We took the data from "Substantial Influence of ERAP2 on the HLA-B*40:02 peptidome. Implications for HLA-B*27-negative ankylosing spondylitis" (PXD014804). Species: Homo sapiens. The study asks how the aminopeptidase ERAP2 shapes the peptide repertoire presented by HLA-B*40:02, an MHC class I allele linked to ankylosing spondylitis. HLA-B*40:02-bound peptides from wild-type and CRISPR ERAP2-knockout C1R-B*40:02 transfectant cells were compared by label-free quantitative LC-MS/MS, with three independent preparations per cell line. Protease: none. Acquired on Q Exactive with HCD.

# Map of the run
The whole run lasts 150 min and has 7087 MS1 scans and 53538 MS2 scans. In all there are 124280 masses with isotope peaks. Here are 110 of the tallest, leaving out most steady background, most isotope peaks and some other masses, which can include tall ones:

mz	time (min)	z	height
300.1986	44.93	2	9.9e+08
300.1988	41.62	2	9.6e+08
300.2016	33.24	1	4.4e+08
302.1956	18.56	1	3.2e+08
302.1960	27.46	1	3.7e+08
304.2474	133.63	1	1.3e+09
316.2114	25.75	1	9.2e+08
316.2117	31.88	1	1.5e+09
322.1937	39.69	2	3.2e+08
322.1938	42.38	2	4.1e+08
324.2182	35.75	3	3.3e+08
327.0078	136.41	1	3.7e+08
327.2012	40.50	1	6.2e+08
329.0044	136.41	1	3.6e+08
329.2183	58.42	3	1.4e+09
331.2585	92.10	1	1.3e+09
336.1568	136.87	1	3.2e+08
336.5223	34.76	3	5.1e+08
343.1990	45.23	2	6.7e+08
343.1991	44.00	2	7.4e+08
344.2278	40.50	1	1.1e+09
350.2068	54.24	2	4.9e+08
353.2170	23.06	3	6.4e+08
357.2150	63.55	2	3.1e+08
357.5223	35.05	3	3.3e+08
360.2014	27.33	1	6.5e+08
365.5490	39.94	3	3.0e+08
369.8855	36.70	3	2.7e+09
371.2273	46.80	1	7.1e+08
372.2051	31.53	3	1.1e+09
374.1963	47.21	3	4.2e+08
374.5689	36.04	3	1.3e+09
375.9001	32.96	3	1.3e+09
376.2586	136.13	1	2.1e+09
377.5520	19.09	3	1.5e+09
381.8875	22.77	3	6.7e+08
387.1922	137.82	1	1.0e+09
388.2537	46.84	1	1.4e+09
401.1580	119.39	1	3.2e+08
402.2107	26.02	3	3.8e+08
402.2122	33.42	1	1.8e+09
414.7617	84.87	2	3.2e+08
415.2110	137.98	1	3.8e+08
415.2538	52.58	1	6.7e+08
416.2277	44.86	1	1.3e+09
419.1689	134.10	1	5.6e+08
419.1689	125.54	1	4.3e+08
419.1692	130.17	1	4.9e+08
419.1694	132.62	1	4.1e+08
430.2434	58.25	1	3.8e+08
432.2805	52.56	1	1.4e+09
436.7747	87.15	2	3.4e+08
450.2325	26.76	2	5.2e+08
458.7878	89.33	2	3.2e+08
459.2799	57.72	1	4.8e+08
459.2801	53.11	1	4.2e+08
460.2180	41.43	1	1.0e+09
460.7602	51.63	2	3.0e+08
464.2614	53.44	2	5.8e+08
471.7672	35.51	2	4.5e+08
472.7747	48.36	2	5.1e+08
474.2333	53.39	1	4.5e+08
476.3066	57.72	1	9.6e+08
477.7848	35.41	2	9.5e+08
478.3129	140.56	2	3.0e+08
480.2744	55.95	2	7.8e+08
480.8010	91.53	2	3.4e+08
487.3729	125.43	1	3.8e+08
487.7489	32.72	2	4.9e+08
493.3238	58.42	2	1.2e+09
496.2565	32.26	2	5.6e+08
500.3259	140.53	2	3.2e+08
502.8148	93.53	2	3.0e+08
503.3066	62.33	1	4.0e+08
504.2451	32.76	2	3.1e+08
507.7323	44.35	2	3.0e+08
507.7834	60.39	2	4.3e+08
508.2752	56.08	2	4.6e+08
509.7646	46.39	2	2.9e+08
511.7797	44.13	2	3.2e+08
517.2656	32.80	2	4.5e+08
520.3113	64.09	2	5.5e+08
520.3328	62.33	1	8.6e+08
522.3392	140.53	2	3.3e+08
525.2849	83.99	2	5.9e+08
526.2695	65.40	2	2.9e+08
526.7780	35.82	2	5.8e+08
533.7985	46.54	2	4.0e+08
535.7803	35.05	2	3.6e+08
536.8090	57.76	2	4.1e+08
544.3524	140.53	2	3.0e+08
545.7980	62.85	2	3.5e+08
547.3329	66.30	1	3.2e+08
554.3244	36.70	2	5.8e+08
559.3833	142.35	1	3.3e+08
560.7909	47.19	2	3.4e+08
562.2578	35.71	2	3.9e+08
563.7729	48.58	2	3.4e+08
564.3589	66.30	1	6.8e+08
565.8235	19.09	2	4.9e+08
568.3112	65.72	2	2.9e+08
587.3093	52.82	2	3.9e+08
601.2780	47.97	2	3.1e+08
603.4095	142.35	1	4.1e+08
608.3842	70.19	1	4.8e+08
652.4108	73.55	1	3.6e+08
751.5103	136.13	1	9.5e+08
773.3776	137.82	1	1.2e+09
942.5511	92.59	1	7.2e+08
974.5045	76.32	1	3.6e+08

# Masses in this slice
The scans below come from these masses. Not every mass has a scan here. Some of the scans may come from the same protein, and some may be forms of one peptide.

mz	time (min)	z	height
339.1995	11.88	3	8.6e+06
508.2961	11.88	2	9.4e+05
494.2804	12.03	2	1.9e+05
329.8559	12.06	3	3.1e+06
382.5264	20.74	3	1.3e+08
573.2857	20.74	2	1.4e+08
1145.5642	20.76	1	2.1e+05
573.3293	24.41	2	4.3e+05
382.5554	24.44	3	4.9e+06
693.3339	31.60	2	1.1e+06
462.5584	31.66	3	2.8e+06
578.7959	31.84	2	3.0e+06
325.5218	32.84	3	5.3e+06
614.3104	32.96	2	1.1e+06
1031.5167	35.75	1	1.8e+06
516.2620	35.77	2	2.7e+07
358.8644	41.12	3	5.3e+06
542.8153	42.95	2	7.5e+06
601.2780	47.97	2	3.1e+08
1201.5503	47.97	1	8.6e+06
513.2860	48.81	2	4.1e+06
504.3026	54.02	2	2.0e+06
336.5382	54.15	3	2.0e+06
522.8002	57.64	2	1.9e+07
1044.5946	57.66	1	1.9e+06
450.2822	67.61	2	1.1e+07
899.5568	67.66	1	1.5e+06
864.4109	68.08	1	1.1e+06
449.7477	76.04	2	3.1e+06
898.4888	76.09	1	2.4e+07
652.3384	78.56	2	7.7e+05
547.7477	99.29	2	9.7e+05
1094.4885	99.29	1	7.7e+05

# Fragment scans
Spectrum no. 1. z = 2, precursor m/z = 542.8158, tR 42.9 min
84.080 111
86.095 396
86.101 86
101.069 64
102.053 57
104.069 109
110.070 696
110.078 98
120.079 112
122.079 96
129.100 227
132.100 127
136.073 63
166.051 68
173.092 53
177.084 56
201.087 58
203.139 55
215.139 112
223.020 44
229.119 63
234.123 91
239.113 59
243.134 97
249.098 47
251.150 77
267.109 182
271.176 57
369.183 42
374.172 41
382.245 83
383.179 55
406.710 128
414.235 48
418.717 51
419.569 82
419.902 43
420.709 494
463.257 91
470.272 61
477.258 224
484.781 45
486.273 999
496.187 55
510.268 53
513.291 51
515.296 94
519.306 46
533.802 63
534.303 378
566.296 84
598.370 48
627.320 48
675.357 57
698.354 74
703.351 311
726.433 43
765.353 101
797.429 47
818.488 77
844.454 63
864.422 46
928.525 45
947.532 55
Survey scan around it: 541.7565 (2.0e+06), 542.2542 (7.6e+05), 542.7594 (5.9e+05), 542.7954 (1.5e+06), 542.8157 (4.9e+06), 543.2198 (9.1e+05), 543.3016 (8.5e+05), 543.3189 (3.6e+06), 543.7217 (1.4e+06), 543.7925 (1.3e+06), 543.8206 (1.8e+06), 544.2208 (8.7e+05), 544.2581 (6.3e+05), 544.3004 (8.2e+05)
Possible peptides:
- REGNAVAVRL | 0.80
- none of these | 0.20
Protein: Scaffold protein ILK (ILK, Q13418), if the peptide is right
Assignments:
Imm-L/I 86.095
Imm-E 102.053
y1 132.100
y2-NH3 271.176
precursor-H2O^2 533.802
precursor-NH3^2 534.303
b6 627.320
b7 698.354
b8 797.429
y9 928.525

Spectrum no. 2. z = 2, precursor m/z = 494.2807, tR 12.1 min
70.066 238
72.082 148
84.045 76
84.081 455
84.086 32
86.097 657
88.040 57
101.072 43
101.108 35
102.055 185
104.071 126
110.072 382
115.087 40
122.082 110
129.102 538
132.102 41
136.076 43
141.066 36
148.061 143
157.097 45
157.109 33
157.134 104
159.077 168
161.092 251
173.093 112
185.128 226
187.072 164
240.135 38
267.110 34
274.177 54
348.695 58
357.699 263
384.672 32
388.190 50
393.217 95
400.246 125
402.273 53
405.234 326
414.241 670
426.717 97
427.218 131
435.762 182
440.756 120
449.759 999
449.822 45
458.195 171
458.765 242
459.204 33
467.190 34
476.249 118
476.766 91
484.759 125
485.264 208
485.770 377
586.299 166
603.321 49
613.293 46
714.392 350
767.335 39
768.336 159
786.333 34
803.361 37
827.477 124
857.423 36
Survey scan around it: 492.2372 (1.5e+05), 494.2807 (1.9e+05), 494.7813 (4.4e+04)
Possible peptides:
- GERDKKLAA | 0.99
Protein: Ubiquitin-conjugating enzyme E2 S (UBE2S, Q16763)
Assignments:
Imm-E-H2O 84.045
Imm-K-NH3 84.081
Imm-L/I 86.097
Imm-D 88.040
Imm-K 101.108
Imm-E 102.055
int(LA-CO) 157.134
a2 159.077
y2 161.092
int(LA) 185.128
b2 187.072
y3 274.177
b6-H2O^2 348.695
b6^2 357.699
y4 402.273
b7-H2O^2 405.234
b7^2 414.241
b8-H2O^2 440.756
b8^2 449.759
b4 458.195
precursor-NH3^2 485.770
b5 586.299
b6 714.392
b7 827.477

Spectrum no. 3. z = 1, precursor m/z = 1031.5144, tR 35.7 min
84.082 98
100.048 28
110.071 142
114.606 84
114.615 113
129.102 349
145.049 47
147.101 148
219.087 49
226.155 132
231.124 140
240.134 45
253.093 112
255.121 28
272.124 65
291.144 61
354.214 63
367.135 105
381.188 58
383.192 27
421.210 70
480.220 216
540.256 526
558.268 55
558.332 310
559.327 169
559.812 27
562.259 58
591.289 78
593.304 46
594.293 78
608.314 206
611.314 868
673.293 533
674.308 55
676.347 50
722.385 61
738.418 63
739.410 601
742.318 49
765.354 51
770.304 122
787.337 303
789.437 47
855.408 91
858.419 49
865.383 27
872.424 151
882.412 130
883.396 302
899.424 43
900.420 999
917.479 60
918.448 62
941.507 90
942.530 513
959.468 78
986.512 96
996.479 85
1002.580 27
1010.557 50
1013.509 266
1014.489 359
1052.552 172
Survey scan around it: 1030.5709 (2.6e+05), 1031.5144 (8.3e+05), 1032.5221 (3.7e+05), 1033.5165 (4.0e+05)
Possible peptides:
- YEKHDNLL | 0.99
Protein: DNA replication licensing factor MCM3 (MCM3, P25205)
Assignments:
Imm-K-NH3 84.082
Imm-H 110.071
int(HD) 253.093
int(HDN) 367.135
int(KHD) 381.188
b3 421.210
int(HDNL) 480.220
b4-H2O 540.256
b4 558.268
y5-H2O 593.304
y5-NH3 594.293
y5 611.314
b5 673.293
y6-NH3 722.385
y6 739.410
b6-NH3 770.304
b6 787.337
a7 872.424
b7-H2O 882.412
b7-NH3 883.396
b7 900.420
precursor-H2O 1013.509
precursor-NH3 1014.489

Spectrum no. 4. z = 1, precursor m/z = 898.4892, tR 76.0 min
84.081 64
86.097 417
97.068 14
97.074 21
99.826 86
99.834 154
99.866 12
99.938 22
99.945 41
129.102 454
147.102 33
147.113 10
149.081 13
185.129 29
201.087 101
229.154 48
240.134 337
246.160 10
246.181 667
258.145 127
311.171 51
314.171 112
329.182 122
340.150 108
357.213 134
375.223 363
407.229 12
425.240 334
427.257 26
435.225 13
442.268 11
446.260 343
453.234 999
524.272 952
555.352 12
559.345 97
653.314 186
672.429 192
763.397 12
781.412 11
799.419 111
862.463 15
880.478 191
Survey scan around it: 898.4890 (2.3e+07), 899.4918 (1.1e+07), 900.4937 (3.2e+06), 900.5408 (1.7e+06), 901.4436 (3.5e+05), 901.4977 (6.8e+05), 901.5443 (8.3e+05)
Possible peptides:
- (pyro)-QDLLAEKV | 0.99
Protein: Guanine nucleotide-binding protein G(s) subunit alpha isoforms short (GNAS, P63092)
Assignments:
Imm-K-NH3 84.081
Imm-L/I 86.097
int(LA) 185.129
int(AE) 201.087
int(EK-H2O) 240.134
y2 246.181
int(EK) 258.145
int(AEK-H2O) 311.171
int(LAE) 314.171
int(AEK) 329.182
b3 340.150
y3-H2O 357.213
y3 375.223
a4 425.240
int(LLAE) 427.257
b4-H2O 435.225
int(LAEK) 442.268
y4 446.260
b4 453.234
b5 524.272
y5 559.345
b6 653.314
y6 672.429
b7-H2O 763.397
b7 781.412
precursor-H2O 880.478

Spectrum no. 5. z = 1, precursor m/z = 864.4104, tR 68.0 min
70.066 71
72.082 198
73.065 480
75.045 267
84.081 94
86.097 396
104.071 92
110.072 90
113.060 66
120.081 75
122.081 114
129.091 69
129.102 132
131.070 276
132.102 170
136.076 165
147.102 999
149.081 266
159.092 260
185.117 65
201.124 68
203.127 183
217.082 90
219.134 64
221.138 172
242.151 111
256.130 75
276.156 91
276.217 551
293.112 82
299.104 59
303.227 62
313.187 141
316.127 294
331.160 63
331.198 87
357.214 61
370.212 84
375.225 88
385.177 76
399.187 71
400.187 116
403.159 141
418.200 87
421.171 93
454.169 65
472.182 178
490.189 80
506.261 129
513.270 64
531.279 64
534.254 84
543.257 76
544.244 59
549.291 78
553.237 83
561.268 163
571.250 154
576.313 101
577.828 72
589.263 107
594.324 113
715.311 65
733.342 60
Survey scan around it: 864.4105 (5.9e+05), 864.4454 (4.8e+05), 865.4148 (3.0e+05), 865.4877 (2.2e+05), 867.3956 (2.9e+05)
Possible peptides:
- WESSVGSL | 0.99
Protein: Mediator of RNA polymerase II transcription subunit 16 (MED16, Q9Y2X0)
Assignments:
Imm-V 72.082
Imm-L/I 86.097
y1 132.102
Imm-W 159.092
y2-H2O 201.124
y2 219.134
y3 276.156
b2 316.127
int(SSVG) 331.160
y4-H2O 357.214
y4 375.225
b3 403.159
b4-H2O 472.182
b4 490.189
y6-H2O 531.279
y6 549.291
a5 561.268
b5-H2O 571.250
b5 589.263
b7-H2O 715.311

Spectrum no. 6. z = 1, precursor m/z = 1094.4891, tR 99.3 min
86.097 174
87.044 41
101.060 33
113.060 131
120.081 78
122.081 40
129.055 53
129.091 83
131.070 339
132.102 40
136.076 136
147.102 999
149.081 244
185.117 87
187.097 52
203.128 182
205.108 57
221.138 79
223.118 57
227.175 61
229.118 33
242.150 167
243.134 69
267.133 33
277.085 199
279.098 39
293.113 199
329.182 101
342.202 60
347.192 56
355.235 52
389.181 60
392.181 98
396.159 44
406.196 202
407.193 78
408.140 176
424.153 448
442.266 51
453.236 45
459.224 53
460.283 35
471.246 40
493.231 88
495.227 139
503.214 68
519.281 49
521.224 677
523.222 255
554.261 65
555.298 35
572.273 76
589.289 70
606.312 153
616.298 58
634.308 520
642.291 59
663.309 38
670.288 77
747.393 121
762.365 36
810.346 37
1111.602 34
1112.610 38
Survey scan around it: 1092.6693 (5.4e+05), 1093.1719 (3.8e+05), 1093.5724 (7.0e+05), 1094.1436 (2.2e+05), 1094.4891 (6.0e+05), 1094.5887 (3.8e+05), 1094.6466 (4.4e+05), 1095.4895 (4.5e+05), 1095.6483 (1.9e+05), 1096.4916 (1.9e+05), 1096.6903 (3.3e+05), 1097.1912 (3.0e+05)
Possible peptides:
- M(ox)EFVFGTTF | 0.99
Protein: Structural maintenance of chromosomes protein 2 (SMC2, O95347)
Assignments:
Imm-F 120.081
y2 267.133
b2 277.085
a3 396.159
y4-H2O 407.193
b3 424.153
b4-CH4SO 459.224
a4 495.227
b4 523.222
y5-H2O 554.261
y5 572.273
a5 642.291
b6-CH4SO 663.309
b5 670.288
b7-H2O 810.346

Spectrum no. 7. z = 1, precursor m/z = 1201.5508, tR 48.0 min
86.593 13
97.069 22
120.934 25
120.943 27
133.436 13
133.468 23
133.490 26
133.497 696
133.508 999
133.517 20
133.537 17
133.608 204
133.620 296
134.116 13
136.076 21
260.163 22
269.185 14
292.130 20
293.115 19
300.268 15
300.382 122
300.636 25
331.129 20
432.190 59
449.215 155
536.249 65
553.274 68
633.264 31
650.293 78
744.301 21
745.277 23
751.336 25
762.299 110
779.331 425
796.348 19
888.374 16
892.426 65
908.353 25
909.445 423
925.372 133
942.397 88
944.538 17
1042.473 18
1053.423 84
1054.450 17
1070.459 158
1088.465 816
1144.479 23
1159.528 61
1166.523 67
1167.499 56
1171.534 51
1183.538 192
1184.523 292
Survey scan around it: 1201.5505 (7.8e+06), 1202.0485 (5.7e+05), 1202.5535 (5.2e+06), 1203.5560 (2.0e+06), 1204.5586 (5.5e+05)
Possible peptides:
- YERSNEYQL | 0.99
Protein: Guanine nucleotide-binding protein G(s) subunit alpha isoforms short (GNAS, P63092)
Assignments:
Imm-Y 136.076
y2 260.163
b2 293.115
int(SNE) 331.129
b3 449.215
b4 536.249
b5-NH3 633.264
b5 650.293
a6 751.336
b6-NH3 762.299
b6 779.331
y7-NH3 892.426
y7 909.445
b7-NH3 925.372
b7 942.397
b8-NH3 1053.423
b8 1070.459
precursor-H2O 1183.538
precursor-NH3 1184.523

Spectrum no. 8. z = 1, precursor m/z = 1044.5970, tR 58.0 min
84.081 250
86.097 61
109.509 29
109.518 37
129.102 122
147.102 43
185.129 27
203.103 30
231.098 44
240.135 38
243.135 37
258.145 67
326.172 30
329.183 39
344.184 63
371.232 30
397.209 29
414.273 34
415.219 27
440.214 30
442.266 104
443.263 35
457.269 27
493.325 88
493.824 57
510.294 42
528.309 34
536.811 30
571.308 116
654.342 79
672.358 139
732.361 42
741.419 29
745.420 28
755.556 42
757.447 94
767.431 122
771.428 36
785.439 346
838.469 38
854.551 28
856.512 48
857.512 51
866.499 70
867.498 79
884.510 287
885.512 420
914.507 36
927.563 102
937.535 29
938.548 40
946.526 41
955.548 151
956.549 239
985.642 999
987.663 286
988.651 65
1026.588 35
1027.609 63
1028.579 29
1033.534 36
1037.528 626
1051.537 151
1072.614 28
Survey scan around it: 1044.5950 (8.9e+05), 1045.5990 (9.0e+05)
Possible peptides:
- KEAIETIVAA | 0.99
Protein: Guanine nucleotide-binding protein G(s) subunit alpha isoforms short (GNAS, P63092)
Assignments:
Imm-K-NH3 84.081
Imm-L/I 86.097
b2 258.145
int(IET-H2O) 326.172
b3 329.183
int(IET) 344.184
a4 414.273
int(AIET) 415.219
b4 442.266
int(IETI) 457.269
b5 571.308
b6-H2O 654.342
b6 672.358
a7 757.447
b7-H2O 767.431
b7 785.439
a8 856.512
a8 13C 857.512
b8-H2O 866.499
b8 884.510
b9-H2O 937.535
b9 955.548
precursor-H2O 1026.588

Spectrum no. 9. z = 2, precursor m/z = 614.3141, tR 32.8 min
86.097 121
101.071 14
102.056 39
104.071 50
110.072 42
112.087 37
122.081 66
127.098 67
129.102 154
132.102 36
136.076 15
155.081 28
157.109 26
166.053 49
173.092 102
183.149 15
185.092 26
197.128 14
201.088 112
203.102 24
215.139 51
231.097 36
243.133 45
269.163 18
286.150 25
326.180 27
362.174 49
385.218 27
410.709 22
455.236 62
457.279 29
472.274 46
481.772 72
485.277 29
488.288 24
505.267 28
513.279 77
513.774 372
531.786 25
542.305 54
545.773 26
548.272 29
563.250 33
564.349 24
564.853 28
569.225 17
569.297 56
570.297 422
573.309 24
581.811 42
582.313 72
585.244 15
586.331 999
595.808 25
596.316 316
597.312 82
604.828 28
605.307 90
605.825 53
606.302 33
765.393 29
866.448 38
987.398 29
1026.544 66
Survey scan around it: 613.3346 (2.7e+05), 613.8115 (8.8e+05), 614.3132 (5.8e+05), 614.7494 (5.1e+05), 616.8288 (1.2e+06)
Possible peptides:
- REQTLHTPVM(ox) | 0.85
- none of these | 0.15
Protein: Cohesin subunit SA-2 (STAG2, Q8N3U4)
Assignments:
Imm-L/I 86.097
Imm-Q 101.071
Imm-E 102.056
Imm-H 110.072
Imm-R-NH3 112.087
y1 166.053
b2 286.150
y3 362.174
b9^2 531.786
precursor-CH4SO^2 582.313
precursor-H2O^2 605.307
b6 765.393
b7 866.448

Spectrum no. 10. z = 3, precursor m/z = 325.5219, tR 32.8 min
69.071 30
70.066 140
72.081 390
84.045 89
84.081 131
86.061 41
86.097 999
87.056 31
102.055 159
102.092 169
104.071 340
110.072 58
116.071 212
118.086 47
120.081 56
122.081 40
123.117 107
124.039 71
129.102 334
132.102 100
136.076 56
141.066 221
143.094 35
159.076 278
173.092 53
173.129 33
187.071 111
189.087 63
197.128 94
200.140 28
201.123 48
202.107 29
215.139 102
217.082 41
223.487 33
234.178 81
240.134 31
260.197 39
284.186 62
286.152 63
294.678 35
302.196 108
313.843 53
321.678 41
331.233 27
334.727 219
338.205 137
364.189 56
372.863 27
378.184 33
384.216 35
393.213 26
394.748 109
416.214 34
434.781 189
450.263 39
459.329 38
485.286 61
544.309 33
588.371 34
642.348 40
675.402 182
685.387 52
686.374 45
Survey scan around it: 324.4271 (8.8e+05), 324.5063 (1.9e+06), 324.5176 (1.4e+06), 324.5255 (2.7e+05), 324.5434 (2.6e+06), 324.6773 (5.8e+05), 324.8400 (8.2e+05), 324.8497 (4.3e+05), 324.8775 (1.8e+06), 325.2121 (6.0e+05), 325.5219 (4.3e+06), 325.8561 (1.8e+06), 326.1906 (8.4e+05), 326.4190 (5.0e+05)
Possible peptides:
- GEISEKAKL | 0.99
Protein: E3 ubiquitin-protein ligase Mdm2 (MDM2, Q00987)
Assignments:
Imm-E-H2O 84.045
Imm-K-NH3 84.081
Imm-L/I 86.097
Imm-E 102.055
y1 132.102
a2 159.076
b2 187.071
y2 260.197
y3 331.233
y6^2 338.205
y7^2 394.748
int(SEKA) 416.214
y8-H2O^2 450.263
y4 459.329
y5 588.371
y6 675.402

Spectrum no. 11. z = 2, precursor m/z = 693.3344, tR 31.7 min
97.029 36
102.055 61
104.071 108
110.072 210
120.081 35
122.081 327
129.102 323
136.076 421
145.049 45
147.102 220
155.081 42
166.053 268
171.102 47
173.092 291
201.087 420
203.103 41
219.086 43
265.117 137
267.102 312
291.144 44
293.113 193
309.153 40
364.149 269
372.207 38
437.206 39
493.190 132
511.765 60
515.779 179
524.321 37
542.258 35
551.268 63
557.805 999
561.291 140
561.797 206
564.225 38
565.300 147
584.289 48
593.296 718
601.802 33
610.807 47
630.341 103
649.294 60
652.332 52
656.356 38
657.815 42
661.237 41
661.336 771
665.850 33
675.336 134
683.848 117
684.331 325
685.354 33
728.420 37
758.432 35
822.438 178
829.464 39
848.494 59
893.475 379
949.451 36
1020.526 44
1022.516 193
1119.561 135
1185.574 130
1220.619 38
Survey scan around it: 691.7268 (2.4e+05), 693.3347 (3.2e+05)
Possible peptides:
- AEYEAEKKGLTM(ox) | 0.99
Protein: Transcriptional regulator ATRX (ATRX, P46100)
Assignments:
Imm-E 102.055
Imm-Y 136.076
y1 166.053
a2 173.092
b2 201.087
y2-CH4SO 203.103
int(EY-CO) 265.117
y2 267.102
int(EY) 293.113
b3 364.149
y4 437.206
b4 493.190
y9^2 511.765
y10-CH4SO^2 561.291
b5 564.225
y5 565.300
y10-H2O^2 584.289
y10^2 593.296
b11-H2O^2 601.802
b11^2 610.807
y11-NH3^2 649.294
y11^2 657.815
precursor-CH4SO^2 661.336
precursor-H2O^2 684.331
y7 822.438
y8 893.475
b8 949.451
y9 1022.516
b10 1119.561
y10 1185.574
b11 1220.619

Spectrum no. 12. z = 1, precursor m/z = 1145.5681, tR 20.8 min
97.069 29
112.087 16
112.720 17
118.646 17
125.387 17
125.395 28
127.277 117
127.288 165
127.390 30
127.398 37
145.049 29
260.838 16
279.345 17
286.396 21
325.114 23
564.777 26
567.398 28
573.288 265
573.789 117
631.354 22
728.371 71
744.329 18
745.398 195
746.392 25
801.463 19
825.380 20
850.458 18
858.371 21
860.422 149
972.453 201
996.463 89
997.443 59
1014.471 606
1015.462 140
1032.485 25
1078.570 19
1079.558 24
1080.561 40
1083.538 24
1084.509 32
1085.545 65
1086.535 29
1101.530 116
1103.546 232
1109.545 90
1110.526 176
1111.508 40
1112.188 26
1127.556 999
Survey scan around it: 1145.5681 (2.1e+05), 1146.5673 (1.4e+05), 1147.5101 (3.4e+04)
Possible peptides:
- REDNQTNRL | 0.99
Protein: Guanine nucleotide-binding protein G(s) subunit alpha isoforms short (GNAS, P63092)
Assignments:
Imm-R-NH3 112.087
y5 631.354
y6-NH3 728.371
b6 744.329
y6 745.398
b7 858.371
y7 860.422
b8-H2O 996.463
b8-NH3 997.443
b8 1014.471
precursor-H2O 1127.556

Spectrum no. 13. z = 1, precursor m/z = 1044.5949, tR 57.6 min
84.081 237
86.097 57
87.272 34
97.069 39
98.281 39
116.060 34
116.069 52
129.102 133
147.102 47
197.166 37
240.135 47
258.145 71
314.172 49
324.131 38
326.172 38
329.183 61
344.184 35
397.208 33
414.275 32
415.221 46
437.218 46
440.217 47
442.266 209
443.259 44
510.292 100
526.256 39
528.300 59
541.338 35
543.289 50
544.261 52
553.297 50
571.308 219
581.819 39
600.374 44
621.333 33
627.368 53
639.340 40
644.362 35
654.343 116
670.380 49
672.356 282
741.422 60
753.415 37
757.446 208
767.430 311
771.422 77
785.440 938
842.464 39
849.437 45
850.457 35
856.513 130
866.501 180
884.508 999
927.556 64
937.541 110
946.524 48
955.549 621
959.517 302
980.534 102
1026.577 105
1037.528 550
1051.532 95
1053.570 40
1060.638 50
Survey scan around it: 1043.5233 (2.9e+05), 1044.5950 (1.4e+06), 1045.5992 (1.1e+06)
The same precursor as scan 8 and at about the same time. Shared peaks include scan 8's b2, b3, b4, b5, b6, b7, b8 and b9.
Possible peptides:
- KEAIETIVAA | 0.99
Protein: Guanine nucleotide-binding protein G(s) subunit alpha isoforms short (GNAS, P63092)
Assignments:
Imm-K-NH3 84.081
Imm-L/I 86.097
b2 258.145
int(EAI) 314.172
int(IET-H2O) 326.172
b3 329.183
int(IET) 344.184
int(AIET) 415.221
b4 442.266
b5-H2O 553.297
b5 571.308
a6 644.362
b6-H2O 654.343
b6 672.356
a7 757.446
b7-H2O 767.430
b7 785.440
a8 856.513
b8-H2O 866.501
b8 884.508
a9 927.556
b9-H2O 937.541
b9 955.549
precursor-H2O 1026.577

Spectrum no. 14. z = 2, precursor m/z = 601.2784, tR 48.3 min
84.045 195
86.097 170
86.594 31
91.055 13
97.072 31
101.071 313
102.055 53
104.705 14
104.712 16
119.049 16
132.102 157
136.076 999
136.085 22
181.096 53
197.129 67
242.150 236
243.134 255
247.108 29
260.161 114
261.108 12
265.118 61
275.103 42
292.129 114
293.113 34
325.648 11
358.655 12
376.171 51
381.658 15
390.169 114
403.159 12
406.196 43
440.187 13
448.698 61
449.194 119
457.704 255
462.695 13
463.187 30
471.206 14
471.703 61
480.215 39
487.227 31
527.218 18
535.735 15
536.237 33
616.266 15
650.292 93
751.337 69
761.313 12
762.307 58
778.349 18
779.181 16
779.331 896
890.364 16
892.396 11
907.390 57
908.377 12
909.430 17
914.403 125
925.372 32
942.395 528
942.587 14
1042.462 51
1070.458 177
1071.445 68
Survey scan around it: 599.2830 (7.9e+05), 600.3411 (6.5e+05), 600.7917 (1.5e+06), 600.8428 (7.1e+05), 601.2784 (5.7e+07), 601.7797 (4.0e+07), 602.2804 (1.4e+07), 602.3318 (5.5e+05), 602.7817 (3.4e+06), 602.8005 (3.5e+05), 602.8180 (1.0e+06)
The same neutral mass as scan 7, in a different charge state and at about the same time. Recurring here: scan 7's b2, b5, b6, b7, b8 and y2.
Possible peptides:
- YERSNEYQL | 0.99
Protein: Guanine nucleotide-binding protein G(s) subunit alpha isoforms short (GNAS, P63092)
Assignments:
Imm-E-H2O 84.045
Imm-L/I 86.097
Imm-Q 101.071
Imm-E 102.055
y1 132.102
Imm-Y 136.076
y2-H2O 242.150
y2-NH3 243.134
y2 260.161
a2 265.118
b2-H2O 275.103
int(YQ) 292.129
b2 293.113
b5^2 325.648
b6-NH3^2 381.658
b6^2 390.169
y3-NH3 406.196
b7-H2O^2 462.695
b7-NH3^2 463.187
b7^2 471.703
int(ERSN) 487.227
b8-NH3^2 527.218
b8^2 535.735
b5 650.292
a6 751.337
b6-H2O 761.313
b6-NH3 762.307
b6 779.331
a7 914.403
b7-NH3 925.372
b7 942.395
a8 1042.462
b8 1070.458

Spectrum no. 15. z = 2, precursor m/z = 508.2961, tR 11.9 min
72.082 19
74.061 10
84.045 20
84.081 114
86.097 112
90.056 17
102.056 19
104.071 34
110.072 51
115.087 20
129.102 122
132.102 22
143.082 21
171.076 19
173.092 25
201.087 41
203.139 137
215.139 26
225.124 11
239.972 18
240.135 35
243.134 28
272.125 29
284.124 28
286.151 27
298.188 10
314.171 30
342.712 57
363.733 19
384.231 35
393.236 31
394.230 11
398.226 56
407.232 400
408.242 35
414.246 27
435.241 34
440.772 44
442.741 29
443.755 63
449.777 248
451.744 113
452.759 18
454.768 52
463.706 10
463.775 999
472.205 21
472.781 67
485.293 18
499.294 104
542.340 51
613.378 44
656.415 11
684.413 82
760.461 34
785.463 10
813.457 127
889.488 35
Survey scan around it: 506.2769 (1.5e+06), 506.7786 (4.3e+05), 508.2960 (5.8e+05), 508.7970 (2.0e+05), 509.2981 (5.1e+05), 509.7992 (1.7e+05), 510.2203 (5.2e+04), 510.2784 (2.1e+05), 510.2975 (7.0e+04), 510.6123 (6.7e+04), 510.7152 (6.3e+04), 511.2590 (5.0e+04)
Possible peptides:
- REKKAAELA | 0.90
Protein: NADH dehydrogenase [ubiquinone] 1 beta subcomplex subunit 7 (NDUFB7, P17568)
Assignments:
Imm-E-H2O 84.045
Imm-K-NH3 84.081
Imm-L/I 86.097
y1 90.056
Imm-E 102.056
int(AA-CO) 115.087
int(AA) 143.082
int(AE-CO) 173.092
int(AE) 201.087
y2 203.139
int(EL-CO) 215.139
int(EL-H2O) 225.124
int(EL) 243.134
int(AAE) 272.125
b2 286.151
b5-H2O^2 298.188
y3-H2O 314.171
b6^2 342.712
b7-H2O^2 398.226
b7^2 407.232
b3 414.246
b8-H2O^2 454.768
b8^2 463.775
precursor-H2O^2 499.294
b4 542.340
b5 613.378
b6 684.413
a7 785.463
b7 813.457

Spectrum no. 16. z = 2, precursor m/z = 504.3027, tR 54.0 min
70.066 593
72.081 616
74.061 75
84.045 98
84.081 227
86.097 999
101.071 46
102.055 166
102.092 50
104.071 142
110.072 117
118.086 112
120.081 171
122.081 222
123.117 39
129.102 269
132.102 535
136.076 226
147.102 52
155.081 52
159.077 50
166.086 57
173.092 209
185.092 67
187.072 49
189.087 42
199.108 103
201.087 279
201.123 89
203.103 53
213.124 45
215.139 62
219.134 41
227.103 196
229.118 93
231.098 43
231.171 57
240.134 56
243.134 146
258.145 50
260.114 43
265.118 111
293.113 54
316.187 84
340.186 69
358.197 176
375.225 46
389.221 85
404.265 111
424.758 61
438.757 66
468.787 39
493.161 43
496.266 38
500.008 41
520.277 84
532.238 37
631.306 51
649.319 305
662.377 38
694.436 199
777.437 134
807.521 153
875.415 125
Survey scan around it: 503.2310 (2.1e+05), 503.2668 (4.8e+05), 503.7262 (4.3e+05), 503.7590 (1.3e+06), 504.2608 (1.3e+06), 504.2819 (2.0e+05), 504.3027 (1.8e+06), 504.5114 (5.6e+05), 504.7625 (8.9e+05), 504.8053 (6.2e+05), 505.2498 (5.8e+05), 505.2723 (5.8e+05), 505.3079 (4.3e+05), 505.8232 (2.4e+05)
Possible peptides:
- AELGIRHVL | 0.99
Protein: Ubiquitin-conjugating enzyme E2 S (UBE2S, Q16763)
Assignments:
Imm-V 72.081
Imm-E-H2O 84.045
Imm-L/I 86.097
Imm-E 102.055
Imm-H 110.072
y1 132.102
a2 173.092
b2 201.087
int(EL-CO) 215.139
y2 231.171
int(EL) 243.134
b7^2 389.221
y7^2 404.265
b8^2 438.757
y8^2 468.787
y6 694.436
b7 777.437
y7 807.521
Another precursor seems to contribute: KEYVEPEL (2+, m/z 503.76): b2 258.145, y3 358.197, b4 520.277, b5 649.319, b7 875.415

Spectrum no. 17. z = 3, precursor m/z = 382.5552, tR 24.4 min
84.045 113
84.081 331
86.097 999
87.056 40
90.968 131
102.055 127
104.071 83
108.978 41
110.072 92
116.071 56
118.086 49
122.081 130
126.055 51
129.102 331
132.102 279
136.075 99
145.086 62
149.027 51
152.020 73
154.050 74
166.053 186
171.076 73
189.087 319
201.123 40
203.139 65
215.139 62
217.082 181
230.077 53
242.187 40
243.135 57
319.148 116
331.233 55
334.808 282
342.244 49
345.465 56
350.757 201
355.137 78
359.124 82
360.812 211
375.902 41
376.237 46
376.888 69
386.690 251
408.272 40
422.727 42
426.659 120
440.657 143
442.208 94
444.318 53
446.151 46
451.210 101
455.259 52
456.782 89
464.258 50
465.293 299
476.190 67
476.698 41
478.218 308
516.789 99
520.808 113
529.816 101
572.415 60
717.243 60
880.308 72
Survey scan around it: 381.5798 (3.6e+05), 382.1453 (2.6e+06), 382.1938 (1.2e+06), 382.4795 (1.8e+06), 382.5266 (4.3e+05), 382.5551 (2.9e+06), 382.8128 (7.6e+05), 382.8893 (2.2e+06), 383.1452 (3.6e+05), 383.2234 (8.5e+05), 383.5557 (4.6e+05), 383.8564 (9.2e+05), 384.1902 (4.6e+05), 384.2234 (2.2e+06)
Possible peptides:
- SENDKKIKAL | 0.99
Protein: Structural maintenance of chromosomes protein 2 (SMC2, O95347)
Assignments:
Imm-E-H2O 84.045
Imm-K-NH3 84.081
Imm-L/I 86.097
Imm-N 87.056
Imm-E 102.055
y1 132.102
a2 189.087
y2 203.139
b2 217.082
y3 331.233
y6-NH3^2 342.244
y6^2 350.757
y7^2 408.272
y4 444.318
b4 446.151
y8-NH3^2 456.782
y8^2 465.293
y9-H2O^2 520.808
y9^2 529.816
y5 572.415

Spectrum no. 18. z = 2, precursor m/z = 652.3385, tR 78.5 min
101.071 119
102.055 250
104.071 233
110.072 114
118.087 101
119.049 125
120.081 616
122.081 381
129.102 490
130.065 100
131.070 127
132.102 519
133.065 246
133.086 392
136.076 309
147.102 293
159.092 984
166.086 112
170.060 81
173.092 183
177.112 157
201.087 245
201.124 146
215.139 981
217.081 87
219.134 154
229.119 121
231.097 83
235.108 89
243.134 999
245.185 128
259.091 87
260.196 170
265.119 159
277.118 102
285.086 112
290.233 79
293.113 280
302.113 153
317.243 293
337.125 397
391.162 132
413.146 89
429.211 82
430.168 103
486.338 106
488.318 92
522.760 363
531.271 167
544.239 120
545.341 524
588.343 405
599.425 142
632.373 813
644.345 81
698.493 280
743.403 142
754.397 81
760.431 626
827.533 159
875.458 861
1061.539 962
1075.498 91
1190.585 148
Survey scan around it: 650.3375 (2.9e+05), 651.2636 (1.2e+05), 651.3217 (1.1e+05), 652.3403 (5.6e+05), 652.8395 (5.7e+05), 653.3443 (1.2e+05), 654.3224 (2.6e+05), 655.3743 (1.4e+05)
Possible peptides:
- LEWDQSGSRLL | 0.99
Protein: Mediator of RNA polymerase II transcription subunit 16 (MED16, Q9Y2X0)
Assignments:
Imm-Q 101.071
Imm-E 102.055
y1 132.102
Imm-W 159.092
a2 215.139
b2 243.134
y2 245.185
int(WD) 302.113
b3 429.211
y4 488.318
y9-NH3^2 522.760
y9^2 531.271
b4 544.239
y5 545.341
y6 632.373
y7-NH3 743.403
y7 760.431
y8 875.458
y9 1061.539
y10 1190.585

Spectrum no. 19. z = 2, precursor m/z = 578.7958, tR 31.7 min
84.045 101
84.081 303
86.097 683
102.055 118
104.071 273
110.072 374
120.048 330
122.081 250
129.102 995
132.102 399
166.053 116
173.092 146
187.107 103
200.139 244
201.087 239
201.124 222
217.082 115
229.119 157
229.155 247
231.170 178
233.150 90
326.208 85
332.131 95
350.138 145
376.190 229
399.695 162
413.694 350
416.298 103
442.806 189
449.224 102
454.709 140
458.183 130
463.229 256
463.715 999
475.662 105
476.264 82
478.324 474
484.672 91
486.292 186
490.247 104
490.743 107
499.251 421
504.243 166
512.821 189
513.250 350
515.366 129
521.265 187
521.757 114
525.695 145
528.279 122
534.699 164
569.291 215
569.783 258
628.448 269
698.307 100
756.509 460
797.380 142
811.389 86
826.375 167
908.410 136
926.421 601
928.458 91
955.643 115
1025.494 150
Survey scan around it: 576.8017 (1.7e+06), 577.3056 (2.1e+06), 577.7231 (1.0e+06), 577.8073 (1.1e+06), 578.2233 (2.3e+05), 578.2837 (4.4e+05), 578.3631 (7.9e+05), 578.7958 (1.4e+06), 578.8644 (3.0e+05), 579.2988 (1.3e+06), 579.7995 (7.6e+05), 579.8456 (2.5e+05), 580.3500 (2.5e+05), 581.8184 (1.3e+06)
Possible peptides:
- VEKHTDTDVL | 0.90
Protein: Cohesin subunit SA-2 (STAG2, Q8N3U4)
Assignments:
Imm-E-H2O 84.045
Imm-K-NH3 84.081
Imm-L/I 86.097
Imm-E 102.055
Imm-H 110.072
y1 132.102
a2 201.124
b2 229.119
y2 231.170
b8-H2O^2 454.709
b8^2 463.715
b4-H2O 476.264
b9-H2O^2 504.243
b9^2 513.250
precursor-H2O^2 569.783
b7 811.389
b8-H2O 908.410
b8 926.421
y8 928.458
b9 1025.494

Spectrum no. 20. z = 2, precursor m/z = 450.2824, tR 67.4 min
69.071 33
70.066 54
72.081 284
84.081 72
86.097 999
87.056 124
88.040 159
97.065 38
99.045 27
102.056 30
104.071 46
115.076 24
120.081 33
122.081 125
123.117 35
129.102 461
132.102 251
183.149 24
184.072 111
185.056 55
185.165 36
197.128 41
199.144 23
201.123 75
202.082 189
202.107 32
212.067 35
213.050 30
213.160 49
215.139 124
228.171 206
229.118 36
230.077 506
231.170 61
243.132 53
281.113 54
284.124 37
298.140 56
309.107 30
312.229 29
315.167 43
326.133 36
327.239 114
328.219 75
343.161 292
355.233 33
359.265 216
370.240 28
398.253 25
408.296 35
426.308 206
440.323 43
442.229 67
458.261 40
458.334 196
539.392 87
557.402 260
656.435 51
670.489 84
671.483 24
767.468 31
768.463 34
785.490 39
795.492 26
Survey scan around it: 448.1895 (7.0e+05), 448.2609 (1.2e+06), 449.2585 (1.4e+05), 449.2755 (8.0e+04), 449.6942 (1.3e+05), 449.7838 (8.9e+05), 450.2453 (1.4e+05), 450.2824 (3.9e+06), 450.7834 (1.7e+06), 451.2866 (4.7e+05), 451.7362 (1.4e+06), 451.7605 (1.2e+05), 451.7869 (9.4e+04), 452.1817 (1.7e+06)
Possible peptides:
- NDIVVKVL | 0.99
Protein: Scaffold protein ILK (ILK, Q13418)
Assignments:
Imm-V 72.081
Imm-K-NH3 84.081
Imm-L/I 86.097
a1 87.056
Imm-D 88.040
y1 132.102
int(VV) 199.144
int(DI-CO) 201.123
a2 202.082
b2-H2O 212.067
b2-NH3 213.050
y2-H2O 213.160
int(VK) 228.171
int(DI) 229.118
b2 230.077
y2 231.170
int(IVV) 312.229
a3 315.167
b3-NH3 326.133
int(VVK) 327.239
b3 343.161
y3 359.265
int(VVKV) 426.308
y4-H2O 440.323
b4 442.229
y4 458.334
y5 557.402
y6 670.489
b7 768.463

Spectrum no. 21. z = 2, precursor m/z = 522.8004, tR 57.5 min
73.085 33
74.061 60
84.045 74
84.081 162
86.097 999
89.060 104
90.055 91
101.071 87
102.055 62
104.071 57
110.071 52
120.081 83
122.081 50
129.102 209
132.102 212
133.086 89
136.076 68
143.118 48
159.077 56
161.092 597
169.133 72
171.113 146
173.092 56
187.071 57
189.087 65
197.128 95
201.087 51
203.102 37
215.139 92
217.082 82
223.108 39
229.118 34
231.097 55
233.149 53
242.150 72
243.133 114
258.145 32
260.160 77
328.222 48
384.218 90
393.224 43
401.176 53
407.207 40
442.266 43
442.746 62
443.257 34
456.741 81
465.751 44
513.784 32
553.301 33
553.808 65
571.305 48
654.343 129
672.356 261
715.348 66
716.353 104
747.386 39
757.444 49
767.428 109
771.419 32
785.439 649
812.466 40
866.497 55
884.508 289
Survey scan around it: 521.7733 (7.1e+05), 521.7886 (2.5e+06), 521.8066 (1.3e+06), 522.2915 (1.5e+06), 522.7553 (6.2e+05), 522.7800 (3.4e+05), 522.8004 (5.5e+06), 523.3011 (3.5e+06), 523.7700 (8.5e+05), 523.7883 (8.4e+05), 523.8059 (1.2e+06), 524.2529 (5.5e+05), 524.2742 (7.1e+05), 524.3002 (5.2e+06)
The same neutral mass as scan 13, at another charge and at about the same time. Recurring here: that scan's b2, b4, b5, b6, b7 and b8.
Possible peptides:
- KEAIETIVAA | 0.99
Protein: Guanine nucleotide-binding protein G(s) subunit alpha isoforms short (GNAS, P63092)
Assignments:
Imm-T 74.061
Imm-E-H2O 84.045
Imm-K-NH3 84.081
Imm-L/I 86.097
y1 90.055
Imm-E 102.055
int(VA-CO) 143.118
y2 161.092
int(VA) 171.113
int(EA-CO) 173.092
int(TI-H2O) 197.128
int(EA) 201.087
int(ET-CO) 203.102
int(TI) 215.139
int(ET) 231.097
y3-H2O 242.150
int(IE) 243.133
b2 258.145
y3 260.160
b7-H2O^2 384.218
b7^2 393.224
b4 442.266
b5-H2O 553.301
b5 571.305
b6-H2O 654.343
b6 672.356
a7 757.444
b7-H2O 767.428
b7 785.439
b8-H2O 866.497
b8 884.508

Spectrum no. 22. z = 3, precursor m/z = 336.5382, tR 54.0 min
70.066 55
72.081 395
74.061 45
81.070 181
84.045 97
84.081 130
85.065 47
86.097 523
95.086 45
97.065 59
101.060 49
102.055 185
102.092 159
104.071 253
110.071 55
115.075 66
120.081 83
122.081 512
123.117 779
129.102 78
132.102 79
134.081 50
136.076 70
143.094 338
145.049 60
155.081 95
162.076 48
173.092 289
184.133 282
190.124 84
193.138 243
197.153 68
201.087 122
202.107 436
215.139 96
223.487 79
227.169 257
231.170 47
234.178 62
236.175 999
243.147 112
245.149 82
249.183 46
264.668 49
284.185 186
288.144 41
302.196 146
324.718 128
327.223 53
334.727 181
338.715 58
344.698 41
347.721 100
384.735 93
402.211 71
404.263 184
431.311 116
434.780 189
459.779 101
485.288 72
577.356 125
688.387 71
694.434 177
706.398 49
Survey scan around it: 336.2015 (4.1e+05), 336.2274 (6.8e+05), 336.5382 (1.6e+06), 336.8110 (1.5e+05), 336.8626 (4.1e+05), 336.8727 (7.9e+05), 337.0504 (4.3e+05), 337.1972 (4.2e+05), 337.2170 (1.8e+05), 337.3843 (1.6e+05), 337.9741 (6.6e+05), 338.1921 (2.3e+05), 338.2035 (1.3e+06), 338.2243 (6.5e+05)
The same neutral mass as scan 16, in a different charge state and at about the same time. Shared peaks include that scan's b2, y1, y2, y6 and y7^2.
Possible peptides:
- AELGIRHVL | 0.99
Protein: Ubiquitin-conjugating enzyme E2 S (UBE2S, Q16763)
Assignments:
Imm-V 72.081
Imm-E-H2O 84.045
Imm-L/I 86.097
Imm-E 102.055
Imm-H 110.071
y1 132.102
a2 173.092
b2 201.087
y2 231.170
y6^2 347.721
y7^2 404.263
y8-H2O^2 459.779
y6 694.434

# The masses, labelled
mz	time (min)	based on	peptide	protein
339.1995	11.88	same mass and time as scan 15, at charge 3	REKKAAELA	NDUFB7
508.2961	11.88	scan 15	REKKAAELA	NDUFB7
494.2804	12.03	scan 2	GERDKKLAA	UBE2S
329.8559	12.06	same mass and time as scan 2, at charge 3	GERDKKLAA	UBE2S
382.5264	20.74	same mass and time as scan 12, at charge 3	REDNQTNRL	GNAS
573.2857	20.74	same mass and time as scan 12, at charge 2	REDNQTNRL	GNAS
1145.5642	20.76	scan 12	REDNQTNRL	GNAS
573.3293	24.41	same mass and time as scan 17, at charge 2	SENDKKIKAL	SMC2
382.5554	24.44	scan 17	SENDKKIKAL	SMC2
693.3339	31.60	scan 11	AEYEAEKKGLTM(ox)	ATRX
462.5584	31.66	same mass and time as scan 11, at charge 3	AEYEAEKKGLTM(ox)	ATRX
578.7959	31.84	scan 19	VEKHTDTDVL	STAG2
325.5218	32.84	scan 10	GEISEKAKL	MDM2
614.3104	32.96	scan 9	REQTLHTPVM(ox)	STAG2
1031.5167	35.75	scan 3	YEKHDNLL	MCM3
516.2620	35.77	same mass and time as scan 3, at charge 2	YEKHDNLL	MCM3
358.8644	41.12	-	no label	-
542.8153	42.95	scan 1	REGNAVAVRL (uncertain)	ILK, if the peptide is right
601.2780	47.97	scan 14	YERSNEYQL	GNAS
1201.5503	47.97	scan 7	YERSNEYQL	GNAS
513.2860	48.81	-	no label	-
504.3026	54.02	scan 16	AELGIRHVL	UBE2S
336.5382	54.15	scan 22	AELGIRHVL	UBE2S
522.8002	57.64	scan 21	KEAIETIVAA	GNAS
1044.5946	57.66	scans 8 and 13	KEAIETIVAA	GNAS
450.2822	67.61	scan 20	NDIVVKVL	ILK
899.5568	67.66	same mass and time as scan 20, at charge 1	NDIVVKVL	ILK
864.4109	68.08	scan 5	WESSVGSL	MED16
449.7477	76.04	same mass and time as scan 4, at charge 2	(pyro)-QDLLAEKV	GNAS
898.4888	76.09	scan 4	(pyro)-QDLLAEKV	GNAS
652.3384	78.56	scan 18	LEWDQSGSRLL	MED16
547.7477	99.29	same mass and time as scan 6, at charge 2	M(ox)EFVFGTTF	SMC2
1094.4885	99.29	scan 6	M(ox)EFVFGTTF	SMC2

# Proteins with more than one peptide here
- Scans 2, 16 and 22: 2 peptides of Ubiquitin-conjugating enzyme E2 S (UBE2S, Q16763). These scans cover residues 105-113 and 201-209 of its 222 residues.
- Scans 4, 7, 8, 12, 13, 14 and 21: 4 peptides of Guanine nucleotide-binding protein G(s) subunit alpha isoforms short (GNAS, P63092). These scans cover residues 100-109, 163-171, 258-266 and 294-301 of its 394 residues.
- Scans 5 and 18: 2 peptides of Mediator of RNA polymerase II transcription subunit 16 (MED16, Q9Y2X0). These scans cover residues 87-97 and 118-125 of its 877 residues.
- Scans 6 and 17: 2 peptides of Structural maintenance of chromosomes protein 2 (SMC2, O95347). These scans cover residues 268-277 and 620-628 of its 1197 residues.
- Scans 9 and 19: 2 peptides of Cohesin subunit SA-2 (STAG2, Q8N3U4). These scans cover residues 620-629 and 1106-1115 of its 1231 residues.